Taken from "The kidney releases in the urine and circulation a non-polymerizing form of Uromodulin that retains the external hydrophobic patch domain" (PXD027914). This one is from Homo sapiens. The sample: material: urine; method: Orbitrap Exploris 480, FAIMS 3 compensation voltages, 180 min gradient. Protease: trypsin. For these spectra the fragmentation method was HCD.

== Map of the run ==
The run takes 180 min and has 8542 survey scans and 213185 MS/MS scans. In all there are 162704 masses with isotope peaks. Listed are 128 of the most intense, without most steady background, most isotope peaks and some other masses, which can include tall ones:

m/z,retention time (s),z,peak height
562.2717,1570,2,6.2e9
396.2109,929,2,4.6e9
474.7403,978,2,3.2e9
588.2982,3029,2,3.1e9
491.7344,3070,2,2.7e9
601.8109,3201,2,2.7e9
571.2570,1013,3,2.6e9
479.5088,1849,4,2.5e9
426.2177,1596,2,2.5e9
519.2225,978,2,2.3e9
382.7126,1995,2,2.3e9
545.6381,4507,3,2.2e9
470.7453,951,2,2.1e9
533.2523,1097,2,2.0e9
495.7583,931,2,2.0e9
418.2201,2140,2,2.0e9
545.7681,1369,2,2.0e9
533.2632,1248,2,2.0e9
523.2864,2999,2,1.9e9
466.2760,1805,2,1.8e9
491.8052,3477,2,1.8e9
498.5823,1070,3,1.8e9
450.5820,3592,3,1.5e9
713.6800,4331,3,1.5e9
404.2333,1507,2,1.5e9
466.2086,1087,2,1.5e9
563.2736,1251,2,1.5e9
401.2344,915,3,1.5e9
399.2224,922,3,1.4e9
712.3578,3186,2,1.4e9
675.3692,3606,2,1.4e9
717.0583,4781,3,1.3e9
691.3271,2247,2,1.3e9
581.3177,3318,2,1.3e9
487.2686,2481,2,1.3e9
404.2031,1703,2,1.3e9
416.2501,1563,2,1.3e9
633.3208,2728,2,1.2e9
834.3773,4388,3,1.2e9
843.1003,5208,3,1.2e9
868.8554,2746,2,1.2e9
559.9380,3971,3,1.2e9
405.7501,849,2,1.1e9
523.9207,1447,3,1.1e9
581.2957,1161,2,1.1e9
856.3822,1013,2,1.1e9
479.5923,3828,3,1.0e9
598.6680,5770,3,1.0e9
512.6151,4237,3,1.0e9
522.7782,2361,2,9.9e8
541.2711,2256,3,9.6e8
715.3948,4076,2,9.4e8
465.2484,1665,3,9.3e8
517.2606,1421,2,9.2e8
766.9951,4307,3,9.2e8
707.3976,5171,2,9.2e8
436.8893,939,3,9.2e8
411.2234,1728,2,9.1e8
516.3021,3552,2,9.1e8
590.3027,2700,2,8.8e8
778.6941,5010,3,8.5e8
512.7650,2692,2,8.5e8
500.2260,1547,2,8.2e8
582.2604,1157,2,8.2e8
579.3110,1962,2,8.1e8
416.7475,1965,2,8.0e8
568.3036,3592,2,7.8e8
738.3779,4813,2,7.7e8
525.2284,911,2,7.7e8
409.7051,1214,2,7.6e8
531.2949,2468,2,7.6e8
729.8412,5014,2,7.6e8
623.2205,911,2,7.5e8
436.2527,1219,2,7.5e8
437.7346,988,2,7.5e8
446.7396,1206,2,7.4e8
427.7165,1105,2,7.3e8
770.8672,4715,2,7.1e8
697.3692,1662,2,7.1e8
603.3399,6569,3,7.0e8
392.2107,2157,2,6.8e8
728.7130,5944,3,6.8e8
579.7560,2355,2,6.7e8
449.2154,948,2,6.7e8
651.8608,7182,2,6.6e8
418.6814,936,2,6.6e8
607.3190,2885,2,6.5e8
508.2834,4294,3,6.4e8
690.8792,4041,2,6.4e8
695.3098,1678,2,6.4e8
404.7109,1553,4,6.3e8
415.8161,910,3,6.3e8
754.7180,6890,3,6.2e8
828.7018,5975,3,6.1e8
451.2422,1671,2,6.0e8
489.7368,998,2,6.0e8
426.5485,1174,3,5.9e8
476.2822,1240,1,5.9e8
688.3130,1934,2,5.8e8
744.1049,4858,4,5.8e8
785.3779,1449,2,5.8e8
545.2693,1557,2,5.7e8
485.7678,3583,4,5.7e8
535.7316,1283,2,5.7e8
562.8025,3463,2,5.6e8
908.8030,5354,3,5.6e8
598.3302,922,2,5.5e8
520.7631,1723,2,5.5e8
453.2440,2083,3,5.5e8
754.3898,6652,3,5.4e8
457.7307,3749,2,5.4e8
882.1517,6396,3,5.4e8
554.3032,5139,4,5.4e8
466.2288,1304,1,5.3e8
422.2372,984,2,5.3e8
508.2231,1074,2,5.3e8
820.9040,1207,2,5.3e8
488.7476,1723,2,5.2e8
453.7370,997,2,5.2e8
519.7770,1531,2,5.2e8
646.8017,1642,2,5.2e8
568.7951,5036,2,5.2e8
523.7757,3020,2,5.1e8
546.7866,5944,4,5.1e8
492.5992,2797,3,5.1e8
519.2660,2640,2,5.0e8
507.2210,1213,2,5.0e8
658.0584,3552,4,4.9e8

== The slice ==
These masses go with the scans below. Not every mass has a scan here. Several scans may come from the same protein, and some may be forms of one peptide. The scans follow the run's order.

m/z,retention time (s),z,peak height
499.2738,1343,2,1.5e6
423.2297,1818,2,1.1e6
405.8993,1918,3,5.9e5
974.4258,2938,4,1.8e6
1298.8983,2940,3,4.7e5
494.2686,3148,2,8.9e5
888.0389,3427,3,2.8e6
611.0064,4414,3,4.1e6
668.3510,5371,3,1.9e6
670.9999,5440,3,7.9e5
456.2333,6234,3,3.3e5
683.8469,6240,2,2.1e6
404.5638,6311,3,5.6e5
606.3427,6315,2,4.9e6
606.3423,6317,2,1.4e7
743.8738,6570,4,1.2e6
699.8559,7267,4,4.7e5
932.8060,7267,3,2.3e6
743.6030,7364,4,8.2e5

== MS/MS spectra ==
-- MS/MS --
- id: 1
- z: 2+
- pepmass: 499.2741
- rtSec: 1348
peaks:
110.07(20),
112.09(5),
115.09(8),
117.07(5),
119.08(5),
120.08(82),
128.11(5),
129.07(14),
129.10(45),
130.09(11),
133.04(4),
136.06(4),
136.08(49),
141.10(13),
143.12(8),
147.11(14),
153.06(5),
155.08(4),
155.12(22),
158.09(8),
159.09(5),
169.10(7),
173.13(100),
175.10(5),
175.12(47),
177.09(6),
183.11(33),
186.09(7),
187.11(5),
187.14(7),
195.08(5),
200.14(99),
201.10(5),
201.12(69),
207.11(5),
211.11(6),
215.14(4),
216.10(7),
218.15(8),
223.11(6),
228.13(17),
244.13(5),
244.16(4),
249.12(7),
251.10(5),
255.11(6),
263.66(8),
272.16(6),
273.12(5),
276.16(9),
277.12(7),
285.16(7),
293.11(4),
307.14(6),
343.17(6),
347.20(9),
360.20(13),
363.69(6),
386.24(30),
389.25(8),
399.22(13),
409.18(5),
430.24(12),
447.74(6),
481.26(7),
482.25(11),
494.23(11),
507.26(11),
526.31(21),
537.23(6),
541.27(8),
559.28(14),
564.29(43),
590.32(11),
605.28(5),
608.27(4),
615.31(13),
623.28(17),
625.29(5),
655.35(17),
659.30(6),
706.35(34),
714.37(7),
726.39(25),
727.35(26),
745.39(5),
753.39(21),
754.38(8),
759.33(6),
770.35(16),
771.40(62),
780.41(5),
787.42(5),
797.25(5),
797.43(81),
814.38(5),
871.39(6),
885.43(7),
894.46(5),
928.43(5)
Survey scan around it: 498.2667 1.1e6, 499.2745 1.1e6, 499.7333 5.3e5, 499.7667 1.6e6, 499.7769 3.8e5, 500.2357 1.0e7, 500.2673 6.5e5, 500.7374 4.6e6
Proposed sequence: TVAAEHLTR - almost certain
Protein: Ephrin type-B receptor 4 (EPHB4, P54760)
Explained peaks: 173.13 -> a2, 797.43 -> y7, 201.12 -> b2, 175.12 -> y1, 183.11 -> b2-H2O, 726.39 -> y6, 526.31 -> y4, 110.07 -> imm(H), 655.35 -> y5, 399.22 -> y7²⁺, 276.16 -> y2, 158.09 -> y1-NH3, 389.25 -> y3, 263.66 -> y4²⁺, 363.69 -> y6²⁺, 272.16 -> b3, 409.18 -> internal-AAEH, 112.09 -> imm(R-NH3), 780.41 -> y7-NH3, 244.16 -> a3

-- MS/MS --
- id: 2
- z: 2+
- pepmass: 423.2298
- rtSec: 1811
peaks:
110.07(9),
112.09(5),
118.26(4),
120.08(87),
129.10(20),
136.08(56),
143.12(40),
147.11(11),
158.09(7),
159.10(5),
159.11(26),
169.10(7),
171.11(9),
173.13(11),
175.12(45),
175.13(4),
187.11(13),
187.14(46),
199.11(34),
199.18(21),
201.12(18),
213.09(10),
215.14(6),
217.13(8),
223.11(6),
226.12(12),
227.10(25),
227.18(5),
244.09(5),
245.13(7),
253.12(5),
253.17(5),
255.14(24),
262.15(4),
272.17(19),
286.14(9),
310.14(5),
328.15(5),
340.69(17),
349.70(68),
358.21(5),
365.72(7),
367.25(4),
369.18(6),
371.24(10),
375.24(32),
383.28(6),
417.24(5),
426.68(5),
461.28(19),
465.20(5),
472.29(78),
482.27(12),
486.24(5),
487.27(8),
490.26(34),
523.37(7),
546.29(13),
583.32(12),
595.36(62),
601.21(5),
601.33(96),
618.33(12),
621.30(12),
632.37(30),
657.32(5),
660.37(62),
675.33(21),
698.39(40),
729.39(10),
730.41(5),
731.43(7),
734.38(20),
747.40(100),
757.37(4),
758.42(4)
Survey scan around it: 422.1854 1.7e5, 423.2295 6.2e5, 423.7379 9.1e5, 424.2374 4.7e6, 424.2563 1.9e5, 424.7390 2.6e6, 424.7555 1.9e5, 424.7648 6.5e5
Proposed sequence: FPETVPR - almost certain
Protein: Ephrin type-B receptor 4 (EPHB4, P54760)
Explained peaks: 601.33 -> y5, 120.08 -> imm(F), 472.29 -> y4, 349.70 -> y6²⁺, 175.12 -> y1, 698.39 -> y6, 255.14 -> y2-NH3, 272.17 -> y2, 340.69 -> y6-H2O²⁺, 583.32 -> y5-H2O, 371.24 -> y3, 217.13 -> a2, 158.09 -> y1-NH3, 245.13 -> b2, 112.09 -> imm(R-NH3), 328.15 -> internal-PET

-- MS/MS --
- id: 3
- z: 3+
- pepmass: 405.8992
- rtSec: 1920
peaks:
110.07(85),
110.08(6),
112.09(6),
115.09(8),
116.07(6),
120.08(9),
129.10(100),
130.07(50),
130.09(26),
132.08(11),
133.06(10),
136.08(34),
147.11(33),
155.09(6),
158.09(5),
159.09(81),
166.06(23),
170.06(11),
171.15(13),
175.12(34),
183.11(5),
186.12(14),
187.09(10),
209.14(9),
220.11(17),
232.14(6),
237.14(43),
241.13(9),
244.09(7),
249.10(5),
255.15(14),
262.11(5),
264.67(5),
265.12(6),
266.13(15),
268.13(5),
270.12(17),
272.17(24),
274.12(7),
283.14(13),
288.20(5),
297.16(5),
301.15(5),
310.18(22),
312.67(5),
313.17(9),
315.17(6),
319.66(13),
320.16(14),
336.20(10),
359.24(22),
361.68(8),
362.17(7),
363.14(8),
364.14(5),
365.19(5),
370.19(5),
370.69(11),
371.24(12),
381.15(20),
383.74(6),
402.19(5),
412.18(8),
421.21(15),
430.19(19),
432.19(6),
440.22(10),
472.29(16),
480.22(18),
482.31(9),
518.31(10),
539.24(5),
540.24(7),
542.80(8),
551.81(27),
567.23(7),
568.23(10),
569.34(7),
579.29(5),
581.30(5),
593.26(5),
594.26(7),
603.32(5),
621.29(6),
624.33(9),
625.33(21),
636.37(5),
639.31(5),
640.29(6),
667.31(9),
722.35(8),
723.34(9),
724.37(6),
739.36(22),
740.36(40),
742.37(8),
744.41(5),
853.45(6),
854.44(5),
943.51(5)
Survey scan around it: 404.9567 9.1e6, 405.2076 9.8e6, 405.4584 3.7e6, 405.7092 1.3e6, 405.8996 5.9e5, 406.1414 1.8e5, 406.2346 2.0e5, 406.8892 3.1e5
Relative to scan 2, the neutral mass is about 370.23 Da heavier. Recurring here: that scan's y1, y2 and y4.
Proposed sequence: LTRFPETVPR - highly likely
Protein: Ephrin type-B receptor 4 (EPHB4, P54760)
Explained peaks: 175.12 -> y1, 551.81 -> y9²⁺, 272.17 -> y2, 472.29 -> y4, 255.15 -> y2-NH3, 186.12 -> b3²⁺, 371.24 -> b3, 518.31 -> b4, 120.08 -> imm(F), 542.80 -> y9-H2O²⁺, 112.09 -> imm(R-NH3), 744.41 -> b6, 158.09 -> y1-NH3

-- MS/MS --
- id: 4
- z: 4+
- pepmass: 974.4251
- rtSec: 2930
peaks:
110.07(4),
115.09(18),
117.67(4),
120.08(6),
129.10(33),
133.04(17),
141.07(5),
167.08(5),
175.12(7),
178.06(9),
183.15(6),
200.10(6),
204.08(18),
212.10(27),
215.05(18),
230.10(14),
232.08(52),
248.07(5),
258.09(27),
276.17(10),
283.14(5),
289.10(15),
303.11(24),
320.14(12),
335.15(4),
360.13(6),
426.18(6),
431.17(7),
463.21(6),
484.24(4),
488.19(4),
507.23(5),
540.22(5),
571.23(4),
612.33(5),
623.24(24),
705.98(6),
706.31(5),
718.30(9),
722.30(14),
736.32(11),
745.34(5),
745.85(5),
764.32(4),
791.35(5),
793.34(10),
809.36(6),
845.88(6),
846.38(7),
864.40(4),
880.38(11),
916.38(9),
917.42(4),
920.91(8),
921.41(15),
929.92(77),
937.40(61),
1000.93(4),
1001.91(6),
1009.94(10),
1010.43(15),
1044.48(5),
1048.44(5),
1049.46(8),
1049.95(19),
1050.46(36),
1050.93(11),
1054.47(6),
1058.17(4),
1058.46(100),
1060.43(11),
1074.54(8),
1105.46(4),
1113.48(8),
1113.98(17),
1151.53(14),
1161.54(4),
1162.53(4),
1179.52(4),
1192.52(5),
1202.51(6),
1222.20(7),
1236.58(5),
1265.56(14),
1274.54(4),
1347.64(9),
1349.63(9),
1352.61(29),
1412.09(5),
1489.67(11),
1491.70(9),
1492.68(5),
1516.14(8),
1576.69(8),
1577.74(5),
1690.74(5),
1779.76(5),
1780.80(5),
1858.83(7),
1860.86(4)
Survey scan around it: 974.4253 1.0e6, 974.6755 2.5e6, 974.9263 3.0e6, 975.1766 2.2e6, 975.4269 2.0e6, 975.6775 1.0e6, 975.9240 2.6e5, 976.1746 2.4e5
Proposed sequence: AC(+57.02)AQGTFKPLSGEGSC(+57.02)QPC(+57.02)PANSHSNTIGSAVC(+57.02)QC(+57.02)R - almost certain
Protein: Ephrin type-B receptor 4 (EPHB4, P54760)
Explained peaks: 1058.46 -> y19²⁺, 929.92 -> y17²⁺, 937.40 -> y8, 232.08 -> b2, 1050.46 -> y9, 1352.61 -> y12, 258.09 -> internal-PC(+57.02), 623.24 -> y4, 303.11 -> b3, 1049.95 -> y19-NH3²⁺, 204.08 -> a2, 1113.98 -> y20-NH3²⁺, 133.04 -> imm(C(cam)), 921.41 -> y17-NH3²⁺, 1010.43 -> b19-NH3²⁺, 289.10 -> internal-C(+57.02)Q, 230.10 -> internal-PC(+57.02)-CO, 1265.56 -> y11, 1151.53 -> y10, 722.30 -> y5, 880.38 -> y7, 736.32 -> b7, 1489.67 -> y13, 1009.94 -> y18²⁺, 793.34 -> y6, 276.17 -> internal-FK, 718.30 -> b7-H2O, 1491.70 -> b15, 1347.64 -> b13, 920.91 -> y17-H2O²⁺, 1576.69 -> y14, 1049.46 -> y19-H2O²⁺, 1074.54 -> b10, 1113.48 -> y20-H2O²⁺, 1516.14 -> y28²⁺, 1858.83 -> y17, 846.38 -> b8-H2O, 431.17 -> b4, 175.12 -> y1, 200.10 -> internal-AQ, 1202.51 -> y21²⁺, 120.08 -> imm(F), 705.98 -> y19³⁺, 426.18 -> internal-PC(+57.02)PA, 360.13 -> internal-C(+57.02)AQ, 845.88 -> y15²⁺, 463.21 -> y3, 540.22 -> internal-PC(+57.02)PAN, 1780.80 -> b34²⁺, 507.23 -> internal-PANSH, 745.34 -> y13²⁺, 248.07 -> internal-SC(+57.02), 1690.74 -> y15, 1779.76 -> b17, 283.14 -> internal-PAN, 1000.93 -> y18-H2O²⁺, 571.23 -> b6-H2O, 335.15 -> y2, 484.24 -> internal-PLSGE, 488.19 -> b5, 864.40 -> b8, 1274.54 -> y23²⁺, 110.07 -> imm(H)

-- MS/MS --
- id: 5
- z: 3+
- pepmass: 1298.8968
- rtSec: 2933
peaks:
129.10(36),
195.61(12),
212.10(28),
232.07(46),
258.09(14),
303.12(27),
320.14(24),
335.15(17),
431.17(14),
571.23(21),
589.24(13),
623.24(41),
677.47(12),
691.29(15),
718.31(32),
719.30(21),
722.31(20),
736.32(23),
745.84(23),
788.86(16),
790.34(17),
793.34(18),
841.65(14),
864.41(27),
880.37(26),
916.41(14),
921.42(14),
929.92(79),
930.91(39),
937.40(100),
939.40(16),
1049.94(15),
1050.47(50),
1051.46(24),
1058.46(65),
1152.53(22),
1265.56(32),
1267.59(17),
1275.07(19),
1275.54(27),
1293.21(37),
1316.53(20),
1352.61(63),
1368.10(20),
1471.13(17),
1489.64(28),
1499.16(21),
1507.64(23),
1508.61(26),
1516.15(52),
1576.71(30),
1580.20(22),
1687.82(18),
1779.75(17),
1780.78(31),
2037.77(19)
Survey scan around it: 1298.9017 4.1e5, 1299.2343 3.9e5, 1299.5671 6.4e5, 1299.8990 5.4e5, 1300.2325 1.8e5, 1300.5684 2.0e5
Same neutral mass as scan 4, in a different charge state and at about the same time. Shared peaks include scan 4's y9, y11, y12, y13, y14, y17²⁺, y19²⁺ and y28²⁺.
Proposed sequence: AC(+57.02)AQGTFKPLSGEGSC(+57.02)QPC(+57.02)PANSHSNTIGSAVC(+57.02)QC(+57.02)R - almost certain
Protein: Ephrin type-B receptor 4 (EPHB4, P54760)
Explained peaks: 937.40 -> y8, 929.92 -> y17²⁺, 1058.46 -> y19²⁺, 1352.61 -> y12, 1516.15 -> y28²⁺, 1050.47 -> y9, 232.07 -> b2, 623.24 -> y4, 1293.21 -> parent-NH3³⁺, 718.31 -> b7-H2O, 1265.56 -> y11, 1780.78 -> b34²⁺, 1576.71 -> y14, 1489.64 -> y13, 864.41 -> b8, 303.12 -> b3, 880.37 -> y7, 736.32 -> b7, 1507.64 -> y28-NH3²⁺, 1580.20 -> y29²⁺, 571.23 -> b6-H2O, 1499.16 -> b29-H2O²⁺, 722.31 -> y5, 793.34 -> y6, 1471.13 -> b28-NH3²⁺, 1779.75 -> b17, 335.15 -> y2, 788.86 -> y14²⁺, 1049.94 -> y19-NH3²⁺, 921.42 -> y17-NH3²⁺, 431.17 -> b4, 258.09 -> internal-PC(+57.02), 589.24 -> b6

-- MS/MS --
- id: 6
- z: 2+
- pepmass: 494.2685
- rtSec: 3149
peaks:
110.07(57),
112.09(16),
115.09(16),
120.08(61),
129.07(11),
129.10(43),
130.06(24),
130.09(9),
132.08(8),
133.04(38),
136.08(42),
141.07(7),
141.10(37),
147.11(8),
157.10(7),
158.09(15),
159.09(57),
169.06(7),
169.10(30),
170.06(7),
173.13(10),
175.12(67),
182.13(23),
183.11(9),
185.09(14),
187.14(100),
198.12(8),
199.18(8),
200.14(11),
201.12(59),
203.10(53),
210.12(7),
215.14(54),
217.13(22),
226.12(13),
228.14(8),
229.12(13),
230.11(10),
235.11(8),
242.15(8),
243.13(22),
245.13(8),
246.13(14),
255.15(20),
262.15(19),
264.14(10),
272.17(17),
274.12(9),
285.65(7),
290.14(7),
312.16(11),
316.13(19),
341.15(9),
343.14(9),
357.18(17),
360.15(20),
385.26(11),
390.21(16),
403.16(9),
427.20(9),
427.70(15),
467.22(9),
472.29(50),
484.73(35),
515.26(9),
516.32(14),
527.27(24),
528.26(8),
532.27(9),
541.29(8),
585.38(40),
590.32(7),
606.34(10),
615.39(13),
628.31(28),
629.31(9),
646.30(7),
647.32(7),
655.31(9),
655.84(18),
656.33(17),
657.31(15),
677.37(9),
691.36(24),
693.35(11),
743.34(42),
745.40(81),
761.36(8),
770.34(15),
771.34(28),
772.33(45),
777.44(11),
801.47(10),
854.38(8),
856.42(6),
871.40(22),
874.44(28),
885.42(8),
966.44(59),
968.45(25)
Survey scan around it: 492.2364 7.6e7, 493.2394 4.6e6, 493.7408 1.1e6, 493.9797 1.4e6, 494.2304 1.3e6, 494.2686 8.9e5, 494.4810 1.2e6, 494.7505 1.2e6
Proposed sequence: LEC(+57.02)LSLPR - almost certain
Protein: Ephrin type-B receptor 4 (EPHB4, P54760)
Explained peaks: 745.40 -> y6, 175.12 -> y1, 215.14 -> a2, 472.29 -> y4, 585.38 -> y5, 133.04 -> imm(C(cam)), 874.44 -> y7, 243.13 -> b2, 255.15 -> y2-NH3, 272.17 -> y2, 112.09 -> imm(R-NH3), 158.09 -> y1-NH3, 385.26 -> y3, 403.16 -> b3, 228.14 -> y4-NH3²⁺

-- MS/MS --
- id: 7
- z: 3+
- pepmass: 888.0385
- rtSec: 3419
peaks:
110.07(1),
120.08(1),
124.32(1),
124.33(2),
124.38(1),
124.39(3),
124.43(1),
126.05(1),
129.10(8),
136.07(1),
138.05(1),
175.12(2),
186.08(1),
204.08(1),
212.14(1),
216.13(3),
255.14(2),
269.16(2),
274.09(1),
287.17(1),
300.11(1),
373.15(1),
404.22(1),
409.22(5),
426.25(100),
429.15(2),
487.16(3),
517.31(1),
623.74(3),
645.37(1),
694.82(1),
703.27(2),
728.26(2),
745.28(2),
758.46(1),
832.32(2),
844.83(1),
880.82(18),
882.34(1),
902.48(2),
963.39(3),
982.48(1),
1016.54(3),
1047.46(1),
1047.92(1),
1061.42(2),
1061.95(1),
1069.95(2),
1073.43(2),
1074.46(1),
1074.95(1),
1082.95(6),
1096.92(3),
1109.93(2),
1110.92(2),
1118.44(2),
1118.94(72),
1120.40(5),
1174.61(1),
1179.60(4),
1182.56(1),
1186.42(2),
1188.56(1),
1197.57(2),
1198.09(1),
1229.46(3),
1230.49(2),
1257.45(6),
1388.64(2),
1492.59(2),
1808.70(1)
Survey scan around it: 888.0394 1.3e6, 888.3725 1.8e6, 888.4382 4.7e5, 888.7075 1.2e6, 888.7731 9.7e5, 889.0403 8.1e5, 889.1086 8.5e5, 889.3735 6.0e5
Proposed sequence: C(+39.99)REC(+57.02)RPGGSC(+57.02)APC(+57.02)GGDLTFDPGPR - about even
Protein: Ephrin type-B receptor 4 (EPHB4, P54760), if the peptide is right
Explained peaks: 426.25 -> y4, 1118.94 -> b20²⁺, 880.82 -> b16²⁺, 1257.45 -> b11-NH3, 409.22 -> y4-NH3, 487.16 -> internal-PC(+57.02)GGD, 728.26 -> b5-NH3, 1388.64 -> y13, 902.48 -> y8, 1109.93 -> b20-H2O²⁺, 255.14 -> y2-NH3, 429.15 -> b3, 1061.42 -> b19²⁺, 745.28 -> b5, 1186.42 -> b10-NH3, 175.12 -> y1, 300.11 -> b2, 373.15 -> b5²⁺, 882.34 -> b7-NH3, 694.82 -> y13²⁺, 120.08 -> imm(F)

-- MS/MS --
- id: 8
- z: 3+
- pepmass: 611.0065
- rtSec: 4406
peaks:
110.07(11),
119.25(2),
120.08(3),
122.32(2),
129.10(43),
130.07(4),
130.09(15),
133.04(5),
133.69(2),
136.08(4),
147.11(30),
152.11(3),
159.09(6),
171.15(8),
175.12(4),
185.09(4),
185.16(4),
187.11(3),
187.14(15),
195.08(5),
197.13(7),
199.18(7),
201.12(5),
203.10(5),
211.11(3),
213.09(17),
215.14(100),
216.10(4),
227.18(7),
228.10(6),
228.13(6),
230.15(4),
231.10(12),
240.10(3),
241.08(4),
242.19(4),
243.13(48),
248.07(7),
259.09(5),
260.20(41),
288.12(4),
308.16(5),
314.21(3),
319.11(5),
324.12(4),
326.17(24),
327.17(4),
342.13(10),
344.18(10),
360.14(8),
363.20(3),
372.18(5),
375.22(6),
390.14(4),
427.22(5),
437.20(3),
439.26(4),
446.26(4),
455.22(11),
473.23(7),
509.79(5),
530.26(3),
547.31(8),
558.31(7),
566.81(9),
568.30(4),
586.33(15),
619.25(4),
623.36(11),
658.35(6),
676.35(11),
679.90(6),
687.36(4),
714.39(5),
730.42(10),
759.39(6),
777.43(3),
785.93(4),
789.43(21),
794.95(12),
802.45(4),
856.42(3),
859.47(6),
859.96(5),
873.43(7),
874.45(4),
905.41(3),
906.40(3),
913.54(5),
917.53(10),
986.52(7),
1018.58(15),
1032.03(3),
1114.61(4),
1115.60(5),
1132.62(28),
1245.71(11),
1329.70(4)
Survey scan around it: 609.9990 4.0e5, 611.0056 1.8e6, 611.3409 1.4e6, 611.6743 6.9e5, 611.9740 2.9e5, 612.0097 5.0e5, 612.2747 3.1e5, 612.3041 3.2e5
Proposed sequence: LEETLLNTKLETADLK - almost certain
Protein: Ephrin type-B receptor 4 (EPHB4, P54760)
Explained peaks: 215.14 -> a2, 243.13 -> b2, 129.10 -> y1-H2O, 260.20 -> y2, 147.11 -> y1, 1132.62 -> y10, 789.43 -> y7, 213.09 -> internal-ET-H2O, 130.09 -> y1-NH3, 1018.58 -> y9, 794.95 -> y14²⁺, 231.10 -> internal-ET, 623.36 -> y11²⁺, 455.22 -> b4-H2O, 1245.71 -> y11, 676.35 -> y6, 344.18 -> a3, 342.13 -> internal-EET-H2O, 730.42 -> y13²⁺, 917.53 -> y8, 566.81 -> y10²⁺, 547.31 -> y5, 360.14 -> internal-EET, 199.18 -> internal-LL-CO, 227.18 -> internal-LL, 658.35 -> y6-H2O, 679.90 -> y12²⁺, 375.22 -> y3, 228.13 -> internal-LN, 859.47 -> y15²⁺, 372.18 -> b3, 509.79 -> y9²⁺, 1115.60 -> y10-NH3, 259.09 -> internal-EE, 203.10 -> internal-ET-CO, 230.15 -> internal-TK, 242.19 -> y2-H2O, 216.10 -> internal-NT, 785.93 -> y14-H2O²⁺, 1114.61 -> y10-H2O, 241.08 -> internal-EE-H2O, 568.30 -> b5-H2O, 446.26 -> y4, 288.12 -> internal-TAD

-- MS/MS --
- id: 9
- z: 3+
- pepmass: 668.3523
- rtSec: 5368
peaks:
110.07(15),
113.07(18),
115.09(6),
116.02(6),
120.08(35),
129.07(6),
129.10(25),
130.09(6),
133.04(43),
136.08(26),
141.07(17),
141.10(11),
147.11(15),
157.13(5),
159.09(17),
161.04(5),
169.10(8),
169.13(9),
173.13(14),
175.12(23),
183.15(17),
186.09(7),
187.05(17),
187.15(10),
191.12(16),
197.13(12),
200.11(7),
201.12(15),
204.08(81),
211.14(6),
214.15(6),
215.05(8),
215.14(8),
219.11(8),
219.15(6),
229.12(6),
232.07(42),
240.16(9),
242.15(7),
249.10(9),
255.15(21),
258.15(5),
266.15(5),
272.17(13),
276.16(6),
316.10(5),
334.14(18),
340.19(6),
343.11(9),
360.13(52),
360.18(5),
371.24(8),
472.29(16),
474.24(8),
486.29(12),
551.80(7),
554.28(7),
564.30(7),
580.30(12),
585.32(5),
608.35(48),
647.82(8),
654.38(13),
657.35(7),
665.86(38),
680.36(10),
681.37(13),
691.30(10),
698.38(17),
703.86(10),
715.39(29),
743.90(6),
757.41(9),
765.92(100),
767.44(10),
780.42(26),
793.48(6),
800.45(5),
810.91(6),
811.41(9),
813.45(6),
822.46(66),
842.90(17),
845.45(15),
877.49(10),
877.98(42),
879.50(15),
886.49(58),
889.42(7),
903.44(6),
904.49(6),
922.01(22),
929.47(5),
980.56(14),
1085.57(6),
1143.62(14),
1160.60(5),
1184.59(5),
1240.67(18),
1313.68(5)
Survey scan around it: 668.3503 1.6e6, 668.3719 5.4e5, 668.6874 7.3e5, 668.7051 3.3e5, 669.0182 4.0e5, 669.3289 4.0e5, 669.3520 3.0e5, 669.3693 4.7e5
Compared with scan 3, this peptide measures about 787.36 Da heavier. Shared peaks include that scan's y1, y2, y4 and y9²⁺.
Proposed sequence: C(+57.02)AQLTVN(+0.98)LTRFPETVPR - almost certain
Protein: Ephrin type-B receptor 4 (EPHB4, P54760)
Explained peaks: 765.92 -> y13²⁺, 204.08 -> a2, 822.46 -> y14²⁺, 886.49 -> y15²⁺, 360.13 -> b3, 608.35 -> y10²⁺, 133.04 -> a1, 232.07 -> b2, 877.98 -> y15-NH3²⁺, 665.86 -> y11²⁺, 120.08 -> imm(F), 715.39 -> y12²⁺, 175.12 -> y1, 922.01 -> y16²⁺, 255.15 -> y2-NH3, 698.38 -> y6, 472.29 -> y4, 845.45 -> y7, 201.12 -> internal-TV, 173.13 -> internal-TV-CO, 272.17 -> y2, 197.13 -> internal-VP, 187.15 -> internal-LT-CO, 877.49 -> y15-H2O²⁺, 343.11 -> b3-NH3, 757.41 -> y13-NH3²⁺, 169.13 -> internal-VP-CO, 371.24 -> y3, 215.14 -> internal-LT, 200.11 -> internal-AQ, 551.80 -> y9²⁺, 242.15 -> internal-QL, 657.35 -> y11-NH3²⁺, 214.15 -> internal-QL-CO, 1085.57 -> y9-NH3, 813.45 -> y14-H2O²⁺, 229.12 -> internal-N(+0.98)L, 1313.68 -> y11-NH3

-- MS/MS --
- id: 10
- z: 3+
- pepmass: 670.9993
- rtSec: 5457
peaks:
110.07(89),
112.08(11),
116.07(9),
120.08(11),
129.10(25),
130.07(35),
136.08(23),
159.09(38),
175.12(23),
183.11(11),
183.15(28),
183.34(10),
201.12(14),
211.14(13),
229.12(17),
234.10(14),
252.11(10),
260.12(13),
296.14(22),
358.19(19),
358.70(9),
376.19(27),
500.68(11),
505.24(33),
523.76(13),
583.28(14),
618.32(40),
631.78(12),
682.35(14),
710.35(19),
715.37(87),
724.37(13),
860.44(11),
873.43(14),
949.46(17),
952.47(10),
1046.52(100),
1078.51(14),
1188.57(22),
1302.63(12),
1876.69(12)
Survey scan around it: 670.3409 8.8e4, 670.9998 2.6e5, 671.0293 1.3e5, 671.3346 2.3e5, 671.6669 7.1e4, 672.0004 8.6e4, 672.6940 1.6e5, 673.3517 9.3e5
Proposed sequence: LN(+0.98)GSSLHLEWSAPLESGGR - almost certain
Protein: Ephrin type-B receptor 4 (EPHB4, P54760)
Explained peaks: 110.07 -> imm(H), 715.37 -> y7, 618.32 -> y6, 159.09 -> imm(W), 505.24 -> y5, 183.15 -> internal-PL-CO, 376.19 -> y4, 175.12 -> y1, 1188.57 -> y11, 358.19 -> y7²⁺, 710.35 -> b7, 949.46 -> y18²⁺, 229.12 -> b2, 201.12 -> a2, 682.35 -> a7, 873.43 -> y9, 211.14 -> internal-PL, 952.47 -> b9

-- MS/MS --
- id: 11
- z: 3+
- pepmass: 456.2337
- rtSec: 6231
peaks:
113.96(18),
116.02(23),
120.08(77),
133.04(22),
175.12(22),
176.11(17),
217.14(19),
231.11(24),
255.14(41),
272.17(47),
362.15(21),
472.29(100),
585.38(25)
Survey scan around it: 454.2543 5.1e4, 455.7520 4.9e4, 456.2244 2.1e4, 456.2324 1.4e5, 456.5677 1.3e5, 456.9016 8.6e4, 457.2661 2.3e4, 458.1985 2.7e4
Against scan 6, the neutral mass is about 379.16 Da heavier. The peaks in common include scan 6's y1, y2, y4 and y5.
Proposed sequence: FTMLEC(+57.02)LSLPR - highly likely
Protein: Ephrin type-B receptor 4 (EPHB4, P54760)
Explained peaks: 472.29 -> y4, 120.08 -> imm(F), 272.17 -> y2, 255.14 -> y2-NH3, 585.38 -> y5, 231.11 -> b2-H2O, 133.04 -> imm(C(cam)), 175.12 -> y1, 362.15 -> b3-H2O

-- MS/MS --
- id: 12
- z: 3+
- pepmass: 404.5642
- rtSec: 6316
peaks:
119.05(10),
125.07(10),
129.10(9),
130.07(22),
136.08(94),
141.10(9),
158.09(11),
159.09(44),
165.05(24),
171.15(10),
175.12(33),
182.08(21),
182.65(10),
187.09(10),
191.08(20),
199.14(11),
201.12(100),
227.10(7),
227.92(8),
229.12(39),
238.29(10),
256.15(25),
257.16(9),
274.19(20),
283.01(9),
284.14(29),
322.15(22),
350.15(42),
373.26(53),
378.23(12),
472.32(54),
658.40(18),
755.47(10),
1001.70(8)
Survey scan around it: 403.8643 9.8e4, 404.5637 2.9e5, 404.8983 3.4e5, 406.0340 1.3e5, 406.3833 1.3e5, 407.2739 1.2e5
Proposed sequence: DLVEPWVVVR - almost certain
Protein: Ephrin type-B receptor 4 (EPHB4, P54760)
Explained peaks: 201.12 -> a2, 472.32 -> y4, 373.26 -> y3, 159.09 -> imm(W), 229.12 -> b2, 175.12 -> y1, 284.14 -> internal-PW, 256.15 -> internal-PW-CO, 274.19 -> y2, 658.40 -> y5, 378.23 -> y6²⁺, 158.09 -> y1-NH3, 199.14 -> internal-VV, 171.15 -> internal-VV-CO, 755.47 -> y6, 257.16 -> y2-NH3

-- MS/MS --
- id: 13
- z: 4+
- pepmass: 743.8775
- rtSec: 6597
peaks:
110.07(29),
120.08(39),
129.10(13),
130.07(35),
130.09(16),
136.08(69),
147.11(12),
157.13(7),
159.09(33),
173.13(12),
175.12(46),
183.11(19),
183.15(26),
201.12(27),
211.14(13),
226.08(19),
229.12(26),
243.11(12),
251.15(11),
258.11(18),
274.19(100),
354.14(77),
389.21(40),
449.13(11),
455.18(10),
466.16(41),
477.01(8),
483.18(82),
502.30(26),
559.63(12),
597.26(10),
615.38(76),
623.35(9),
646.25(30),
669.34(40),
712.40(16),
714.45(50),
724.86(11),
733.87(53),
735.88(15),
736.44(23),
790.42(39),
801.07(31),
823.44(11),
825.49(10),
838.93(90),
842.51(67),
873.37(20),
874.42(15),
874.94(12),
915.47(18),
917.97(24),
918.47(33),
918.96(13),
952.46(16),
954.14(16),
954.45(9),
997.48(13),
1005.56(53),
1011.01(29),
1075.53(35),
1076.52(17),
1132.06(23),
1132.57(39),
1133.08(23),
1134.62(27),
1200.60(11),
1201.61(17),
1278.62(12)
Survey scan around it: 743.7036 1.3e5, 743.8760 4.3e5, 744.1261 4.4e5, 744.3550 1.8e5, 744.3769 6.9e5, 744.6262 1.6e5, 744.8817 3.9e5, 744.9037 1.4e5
Against scan 10, the neutral mass is about 961.50 Da heavier. The peaks in common include scan 10's b2, b9 and y1. Moved by the same mass, divided by the ion's charge: scan 10's y7²⁺ to 838.93 (y15²⁺ here).
Proposed sequence: LN(+0.98)GSSLHLEWSAPLESGGREDLTYALR - highly likely
Protein: Ephrin type-B receptor 4 (EPHB4, P54760)
Explained peaks: 838.93 -> y15²⁺, 136.08 -> imm(Y), 733.87 -> y13²⁺, 175.12 -> y1, 669.34 -> y12²⁺, 1132.57 -> y20²⁺ 13C, 790.42 -> y14²⁺, 1075.53 -> y19²⁺, 159.09 -> imm(W), 918.47 -> y17²⁺ 13C, 1011.01 -> y18²⁺, 110.07 -> imm(H), 201.12 -> a2, 229.12 -> b2, 917.97 -> y17²⁺, 1132.06 -> y20²⁺, 736.44 -> y6, 915.47 -> y25³⁺, 952.46 -> b9, 918.96 -> b18²⁺, 559.63 -> y15³⁺, 1278.62 -> b12-H2O, 1200.60 -> y21²⁺, 823.44 -> b8, 724.86 -> y13-H2O²⁺, 623.35 -> y5

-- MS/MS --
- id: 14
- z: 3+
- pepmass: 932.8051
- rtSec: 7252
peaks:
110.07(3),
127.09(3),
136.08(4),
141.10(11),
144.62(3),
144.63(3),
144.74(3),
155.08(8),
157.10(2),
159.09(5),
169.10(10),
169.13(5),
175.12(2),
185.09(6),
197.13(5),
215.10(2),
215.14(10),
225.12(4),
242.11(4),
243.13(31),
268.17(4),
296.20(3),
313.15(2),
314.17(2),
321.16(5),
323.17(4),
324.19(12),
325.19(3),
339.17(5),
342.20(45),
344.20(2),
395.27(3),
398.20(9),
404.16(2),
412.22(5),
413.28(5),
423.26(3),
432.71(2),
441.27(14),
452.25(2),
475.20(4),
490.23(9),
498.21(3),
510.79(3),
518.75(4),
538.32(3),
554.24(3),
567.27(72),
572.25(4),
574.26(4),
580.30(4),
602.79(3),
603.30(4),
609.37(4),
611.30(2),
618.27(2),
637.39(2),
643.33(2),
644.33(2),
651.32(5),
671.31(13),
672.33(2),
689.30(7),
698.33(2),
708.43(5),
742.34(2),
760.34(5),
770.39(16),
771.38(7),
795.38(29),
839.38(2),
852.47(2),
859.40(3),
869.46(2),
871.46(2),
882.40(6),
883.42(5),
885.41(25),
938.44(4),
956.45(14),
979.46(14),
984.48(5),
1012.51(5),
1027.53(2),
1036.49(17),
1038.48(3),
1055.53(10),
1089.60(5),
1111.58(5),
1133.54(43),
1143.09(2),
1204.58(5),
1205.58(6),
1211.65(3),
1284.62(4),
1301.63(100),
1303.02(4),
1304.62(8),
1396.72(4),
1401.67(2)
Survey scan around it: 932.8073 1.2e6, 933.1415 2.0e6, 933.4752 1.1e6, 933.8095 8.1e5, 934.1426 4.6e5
Proposed sequence: ELVVPVAGSC(+57.02)VVDAVPAPGPSPSLYC(+57.02)R - almost certain
Protein: Ephrin type-B receptor 4 (EPHB4, P54760)
Explained peaks: 1301.63 -> y12, 567.27 -> y10²⁺, 342.20 -> b3, 1133.54 -> y10, 243.13 -> b2, 795.38 -> y6, 1036.49 -> y9, 441.27 -> b4, 979.46 -> y8, 324.19 -> b3-H2O, 141.10 -> internal-PA-CO, 215.14 -> a2, 169.10 -> internal-PA, 490.23 -> y8²⁺, 398.20 -> y6²⁺, 155.08 -> internal-PG, 1205.58 -> y11 13C, 882.40 -> y7, 185.09 -> internal-PS, 651.32 -> y12²⁺, 1012.51 -> b10, 708.43 -> b7, 1204.58 -> y11, 197.13 -> internal-VP, 1111.58 -> b11, 169.13 -> internal-VP-CO, 339.17 -> internal-PGPS, 412.22 -> internal-PVAGS, 413.28 -> a4, 1284.62 -> y12-NH3, 572.25 -> internal-PVAGSC(+57.02), 1396.72 -> b14, 225.12 -> b2-H2O, 268.17 -> internal-PVA, 323.17 -> internal-PAPG, 518.75 -> y9²⁺, 242.11 -> internal-GPS, 603.30 -> y11²⁺ 13C, 136.08 -> imm(Y), 296.20 -> internal-VVP, 423.26 -> b4-H2O, 602.79 -> y11²⁺, 127.09 -> internal-PG-CO, 538.32 -> b5, 498.21 -> y3, 175.12 -> y1, 404.16 -> internal-GSC(+57.02)V, 637.39 -> b6, 215.10 -> internal-VD, 432.71 -> y7-H2O²⁺, 698.33 -> y5, 611.30 -> y4, 157.10 -> internal-PS-CO, 852.47 -> b9, 314.17 -> internal-VVD

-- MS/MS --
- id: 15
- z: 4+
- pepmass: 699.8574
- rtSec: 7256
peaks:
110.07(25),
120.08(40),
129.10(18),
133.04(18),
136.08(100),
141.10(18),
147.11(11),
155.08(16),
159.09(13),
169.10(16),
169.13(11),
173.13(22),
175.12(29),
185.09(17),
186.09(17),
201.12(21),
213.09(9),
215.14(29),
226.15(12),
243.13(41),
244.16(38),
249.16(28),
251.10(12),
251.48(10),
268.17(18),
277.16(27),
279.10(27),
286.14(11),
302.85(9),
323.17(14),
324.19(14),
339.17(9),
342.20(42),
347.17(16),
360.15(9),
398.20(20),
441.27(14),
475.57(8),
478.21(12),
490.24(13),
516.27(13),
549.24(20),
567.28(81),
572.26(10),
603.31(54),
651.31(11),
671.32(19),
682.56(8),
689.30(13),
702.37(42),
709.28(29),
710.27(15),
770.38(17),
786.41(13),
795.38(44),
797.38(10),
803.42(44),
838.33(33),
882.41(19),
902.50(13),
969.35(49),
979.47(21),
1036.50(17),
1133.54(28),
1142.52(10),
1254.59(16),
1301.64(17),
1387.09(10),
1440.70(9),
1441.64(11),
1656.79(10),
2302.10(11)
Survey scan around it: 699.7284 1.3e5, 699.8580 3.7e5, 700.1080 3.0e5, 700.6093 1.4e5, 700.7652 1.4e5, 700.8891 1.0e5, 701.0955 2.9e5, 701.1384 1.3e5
Same neutral mass as scan 14, in a different charge state and at about the same time. Shared peaks include scan 14's y7, y8, y8²⁺, y9, y10, y10²⁺, y12 and y12²⁺.
Proposed sequence: ELVVPVAGSC(+57.02)VVDAVPAPGPSPSLYC(+57.02)R - highly likely
Protein: Ephrin type-B receptor 4 (EPHB4, P54760)
Explained peaks: 136.08 -> imm(Y), 567.28 -> y10²⁺, 795.38 -> y6, 342.20 -> b3, 243.13 -> b2, 215.14 -> a2, 175.12 -> y1, 1133.54 -> y10, 979.47 -> y8, 398.20 -> y6²⁺, 882.41 -> y7, 268.17 -> internal-PVA, 133.04 -> imm(C(cam)), 1036.50 -> y9, 1301.64 -> y12, 324.19 -> b3-H2O, 441.27 -> b4, 323.17 -> internal-PAPG, 490.24 -> y8²⁺, 286.14 -> internal-VDA, 651.31 -> y12²⁺, 339.17 -> internal-PGPS

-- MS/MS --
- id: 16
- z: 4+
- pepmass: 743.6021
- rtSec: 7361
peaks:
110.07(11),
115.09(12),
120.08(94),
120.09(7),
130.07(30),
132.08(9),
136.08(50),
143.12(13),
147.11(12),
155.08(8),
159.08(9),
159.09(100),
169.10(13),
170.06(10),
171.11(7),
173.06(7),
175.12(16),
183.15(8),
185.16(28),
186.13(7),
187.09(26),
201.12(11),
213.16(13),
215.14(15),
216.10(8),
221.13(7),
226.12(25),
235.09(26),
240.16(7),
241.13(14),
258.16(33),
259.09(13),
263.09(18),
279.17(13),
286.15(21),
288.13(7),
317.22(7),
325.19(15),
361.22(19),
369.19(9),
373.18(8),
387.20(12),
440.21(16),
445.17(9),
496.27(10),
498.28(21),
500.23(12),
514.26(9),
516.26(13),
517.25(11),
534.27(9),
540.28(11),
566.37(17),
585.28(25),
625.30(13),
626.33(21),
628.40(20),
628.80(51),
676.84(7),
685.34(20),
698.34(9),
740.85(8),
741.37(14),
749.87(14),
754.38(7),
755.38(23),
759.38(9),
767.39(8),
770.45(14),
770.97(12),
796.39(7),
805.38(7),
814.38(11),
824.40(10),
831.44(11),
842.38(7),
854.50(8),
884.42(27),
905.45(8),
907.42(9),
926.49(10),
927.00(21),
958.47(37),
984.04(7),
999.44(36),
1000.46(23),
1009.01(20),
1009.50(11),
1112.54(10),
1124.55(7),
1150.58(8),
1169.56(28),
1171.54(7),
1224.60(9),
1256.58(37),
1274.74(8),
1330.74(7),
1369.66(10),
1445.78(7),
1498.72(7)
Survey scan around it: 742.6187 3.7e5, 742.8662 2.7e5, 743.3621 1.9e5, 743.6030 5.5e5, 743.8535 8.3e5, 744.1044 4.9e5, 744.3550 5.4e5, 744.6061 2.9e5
Proposed sequence: WVTFPQVDGQWEELSGLDEEQHSVR - almost certain
Protein: Ephrin type-B receptor 4 (EPHB4, P54760)
Explained peaks: 159.09 -> imm(W), 120.08 -> imm(F), 628.80 -> y11²⁺, 1256.58 -> y11, 999.44 -> y8, 258.16 -> a2, 1169.56 -> y10, 884.42 -> y7, 585.28 -> y10²⁺, 226.12 -> internal-PQ, 755.38 -> y6, 498.28 -> y4, 626.33 -> y5, 286.15 -> b2, 685.34 -> y12²⁺, 361.22 -> y3, 175.12 -> y1, 440.21 -> internal-PQVD, 325.19 -> internal-PQV, 741.37 -> b6-H2O, 749.87 -> y13²⁺, 143.12 -> internal-GL-CO, 625.30 -> internal-PQVDGQ, 259.09 -> internal-EE, 516.26 -> b4-H2O, 387.20 -> b3, 500.23 -> y8²⁺, 814.38 -> y14²⁺, 201.12 -> internal-VT, 110.07 -> imm(H), 1369.66 -> y12, 1112.54 -> y9, 759.38 -> b6, 445.17 -> internal-WEE, 369.19 -> b3-H2O, 534.27 -> b4, 907.42 -> y15²⁺, 740.85 -> y13-H2O²⁺, 373.18 -> internal-FPQ, 1498.72 -> y13, 173.06 -> internal-DG, 805.38 -> y14-H2O²⁺, 171.11 -> internal-GL

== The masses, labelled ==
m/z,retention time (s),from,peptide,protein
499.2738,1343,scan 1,TVAAEHLTR,EPHB4
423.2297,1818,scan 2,FPETVPR,EPHB4
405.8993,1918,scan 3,LTRFPETVPR,EPHB4
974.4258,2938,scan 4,AC(+57.02)AQGTFKPLSGEGSC(+57.02)QPC(+57.02)PANSHSNTIGSAVC(+57.02)QC(+57.02)R,EPHB4
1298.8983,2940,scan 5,AC(+57.02)AQGTFKPLSGEGSC(+57.02)QPC(+57.02)PANSHSNTIGSAVC(+57.02)QC(+57.02)R,EPHB4
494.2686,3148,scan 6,LEC(+57.02)LSLPR,EPHB4
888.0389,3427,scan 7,C(+39.99)REC(+57.02)RPGGSC(+57.02)APC(+57.02)GGDLTFDPGPR (only a guess),"EPHB4, if the peptide is right"
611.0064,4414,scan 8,LEETLLNTKLETADLK,EPHB4
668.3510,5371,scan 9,C(+57.02)AQLTVN(+0.98)LTRFPETVPR,EPHB4
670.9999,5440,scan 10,LN(+0.98)GSSLHLEWSAPLESGGR,EPHB4
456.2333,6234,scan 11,FTMLEC(+57.02)LSLPR,EPHB4
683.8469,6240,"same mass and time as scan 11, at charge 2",FTMLEC(+57.02)LSLPR,EPHB4
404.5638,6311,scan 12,DLVEPWVVVR,EPHB4
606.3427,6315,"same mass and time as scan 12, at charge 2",DLVEPWVVVR,EPHB4
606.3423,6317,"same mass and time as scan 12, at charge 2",DLVEPWVVVR,EPHB4
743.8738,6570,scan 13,LN(+0.98)GSSLHLEWSAPLESGGREDLTYALR,EPHB4
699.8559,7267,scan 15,ELVVPVAGSC(+57.02)VVDAVPAPGPSPSLYC(+57.02)R,EPHB4
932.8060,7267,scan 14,ELVVPVAGSC(+57.02)VVDAVPAPGPSPSLYC(+57.02)R,EPHB4
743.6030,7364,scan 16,WVTFPQVDGQWEELSGLDEEQHSVR,EPHB4

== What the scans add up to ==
- Scans 1, 2, 3, 4, 5, 6, 8, 9, 10, 11, 12, 13, 14, 15 and 16: 13 peptides of Ephrin type-B receptor 4 (EPHB4, P54760). These scans cover residues 16-56, 92-102, 140-148, 197-240, 270-305, 334-360 and 385-394 of its 987 residues. Scan 7 may belong here too.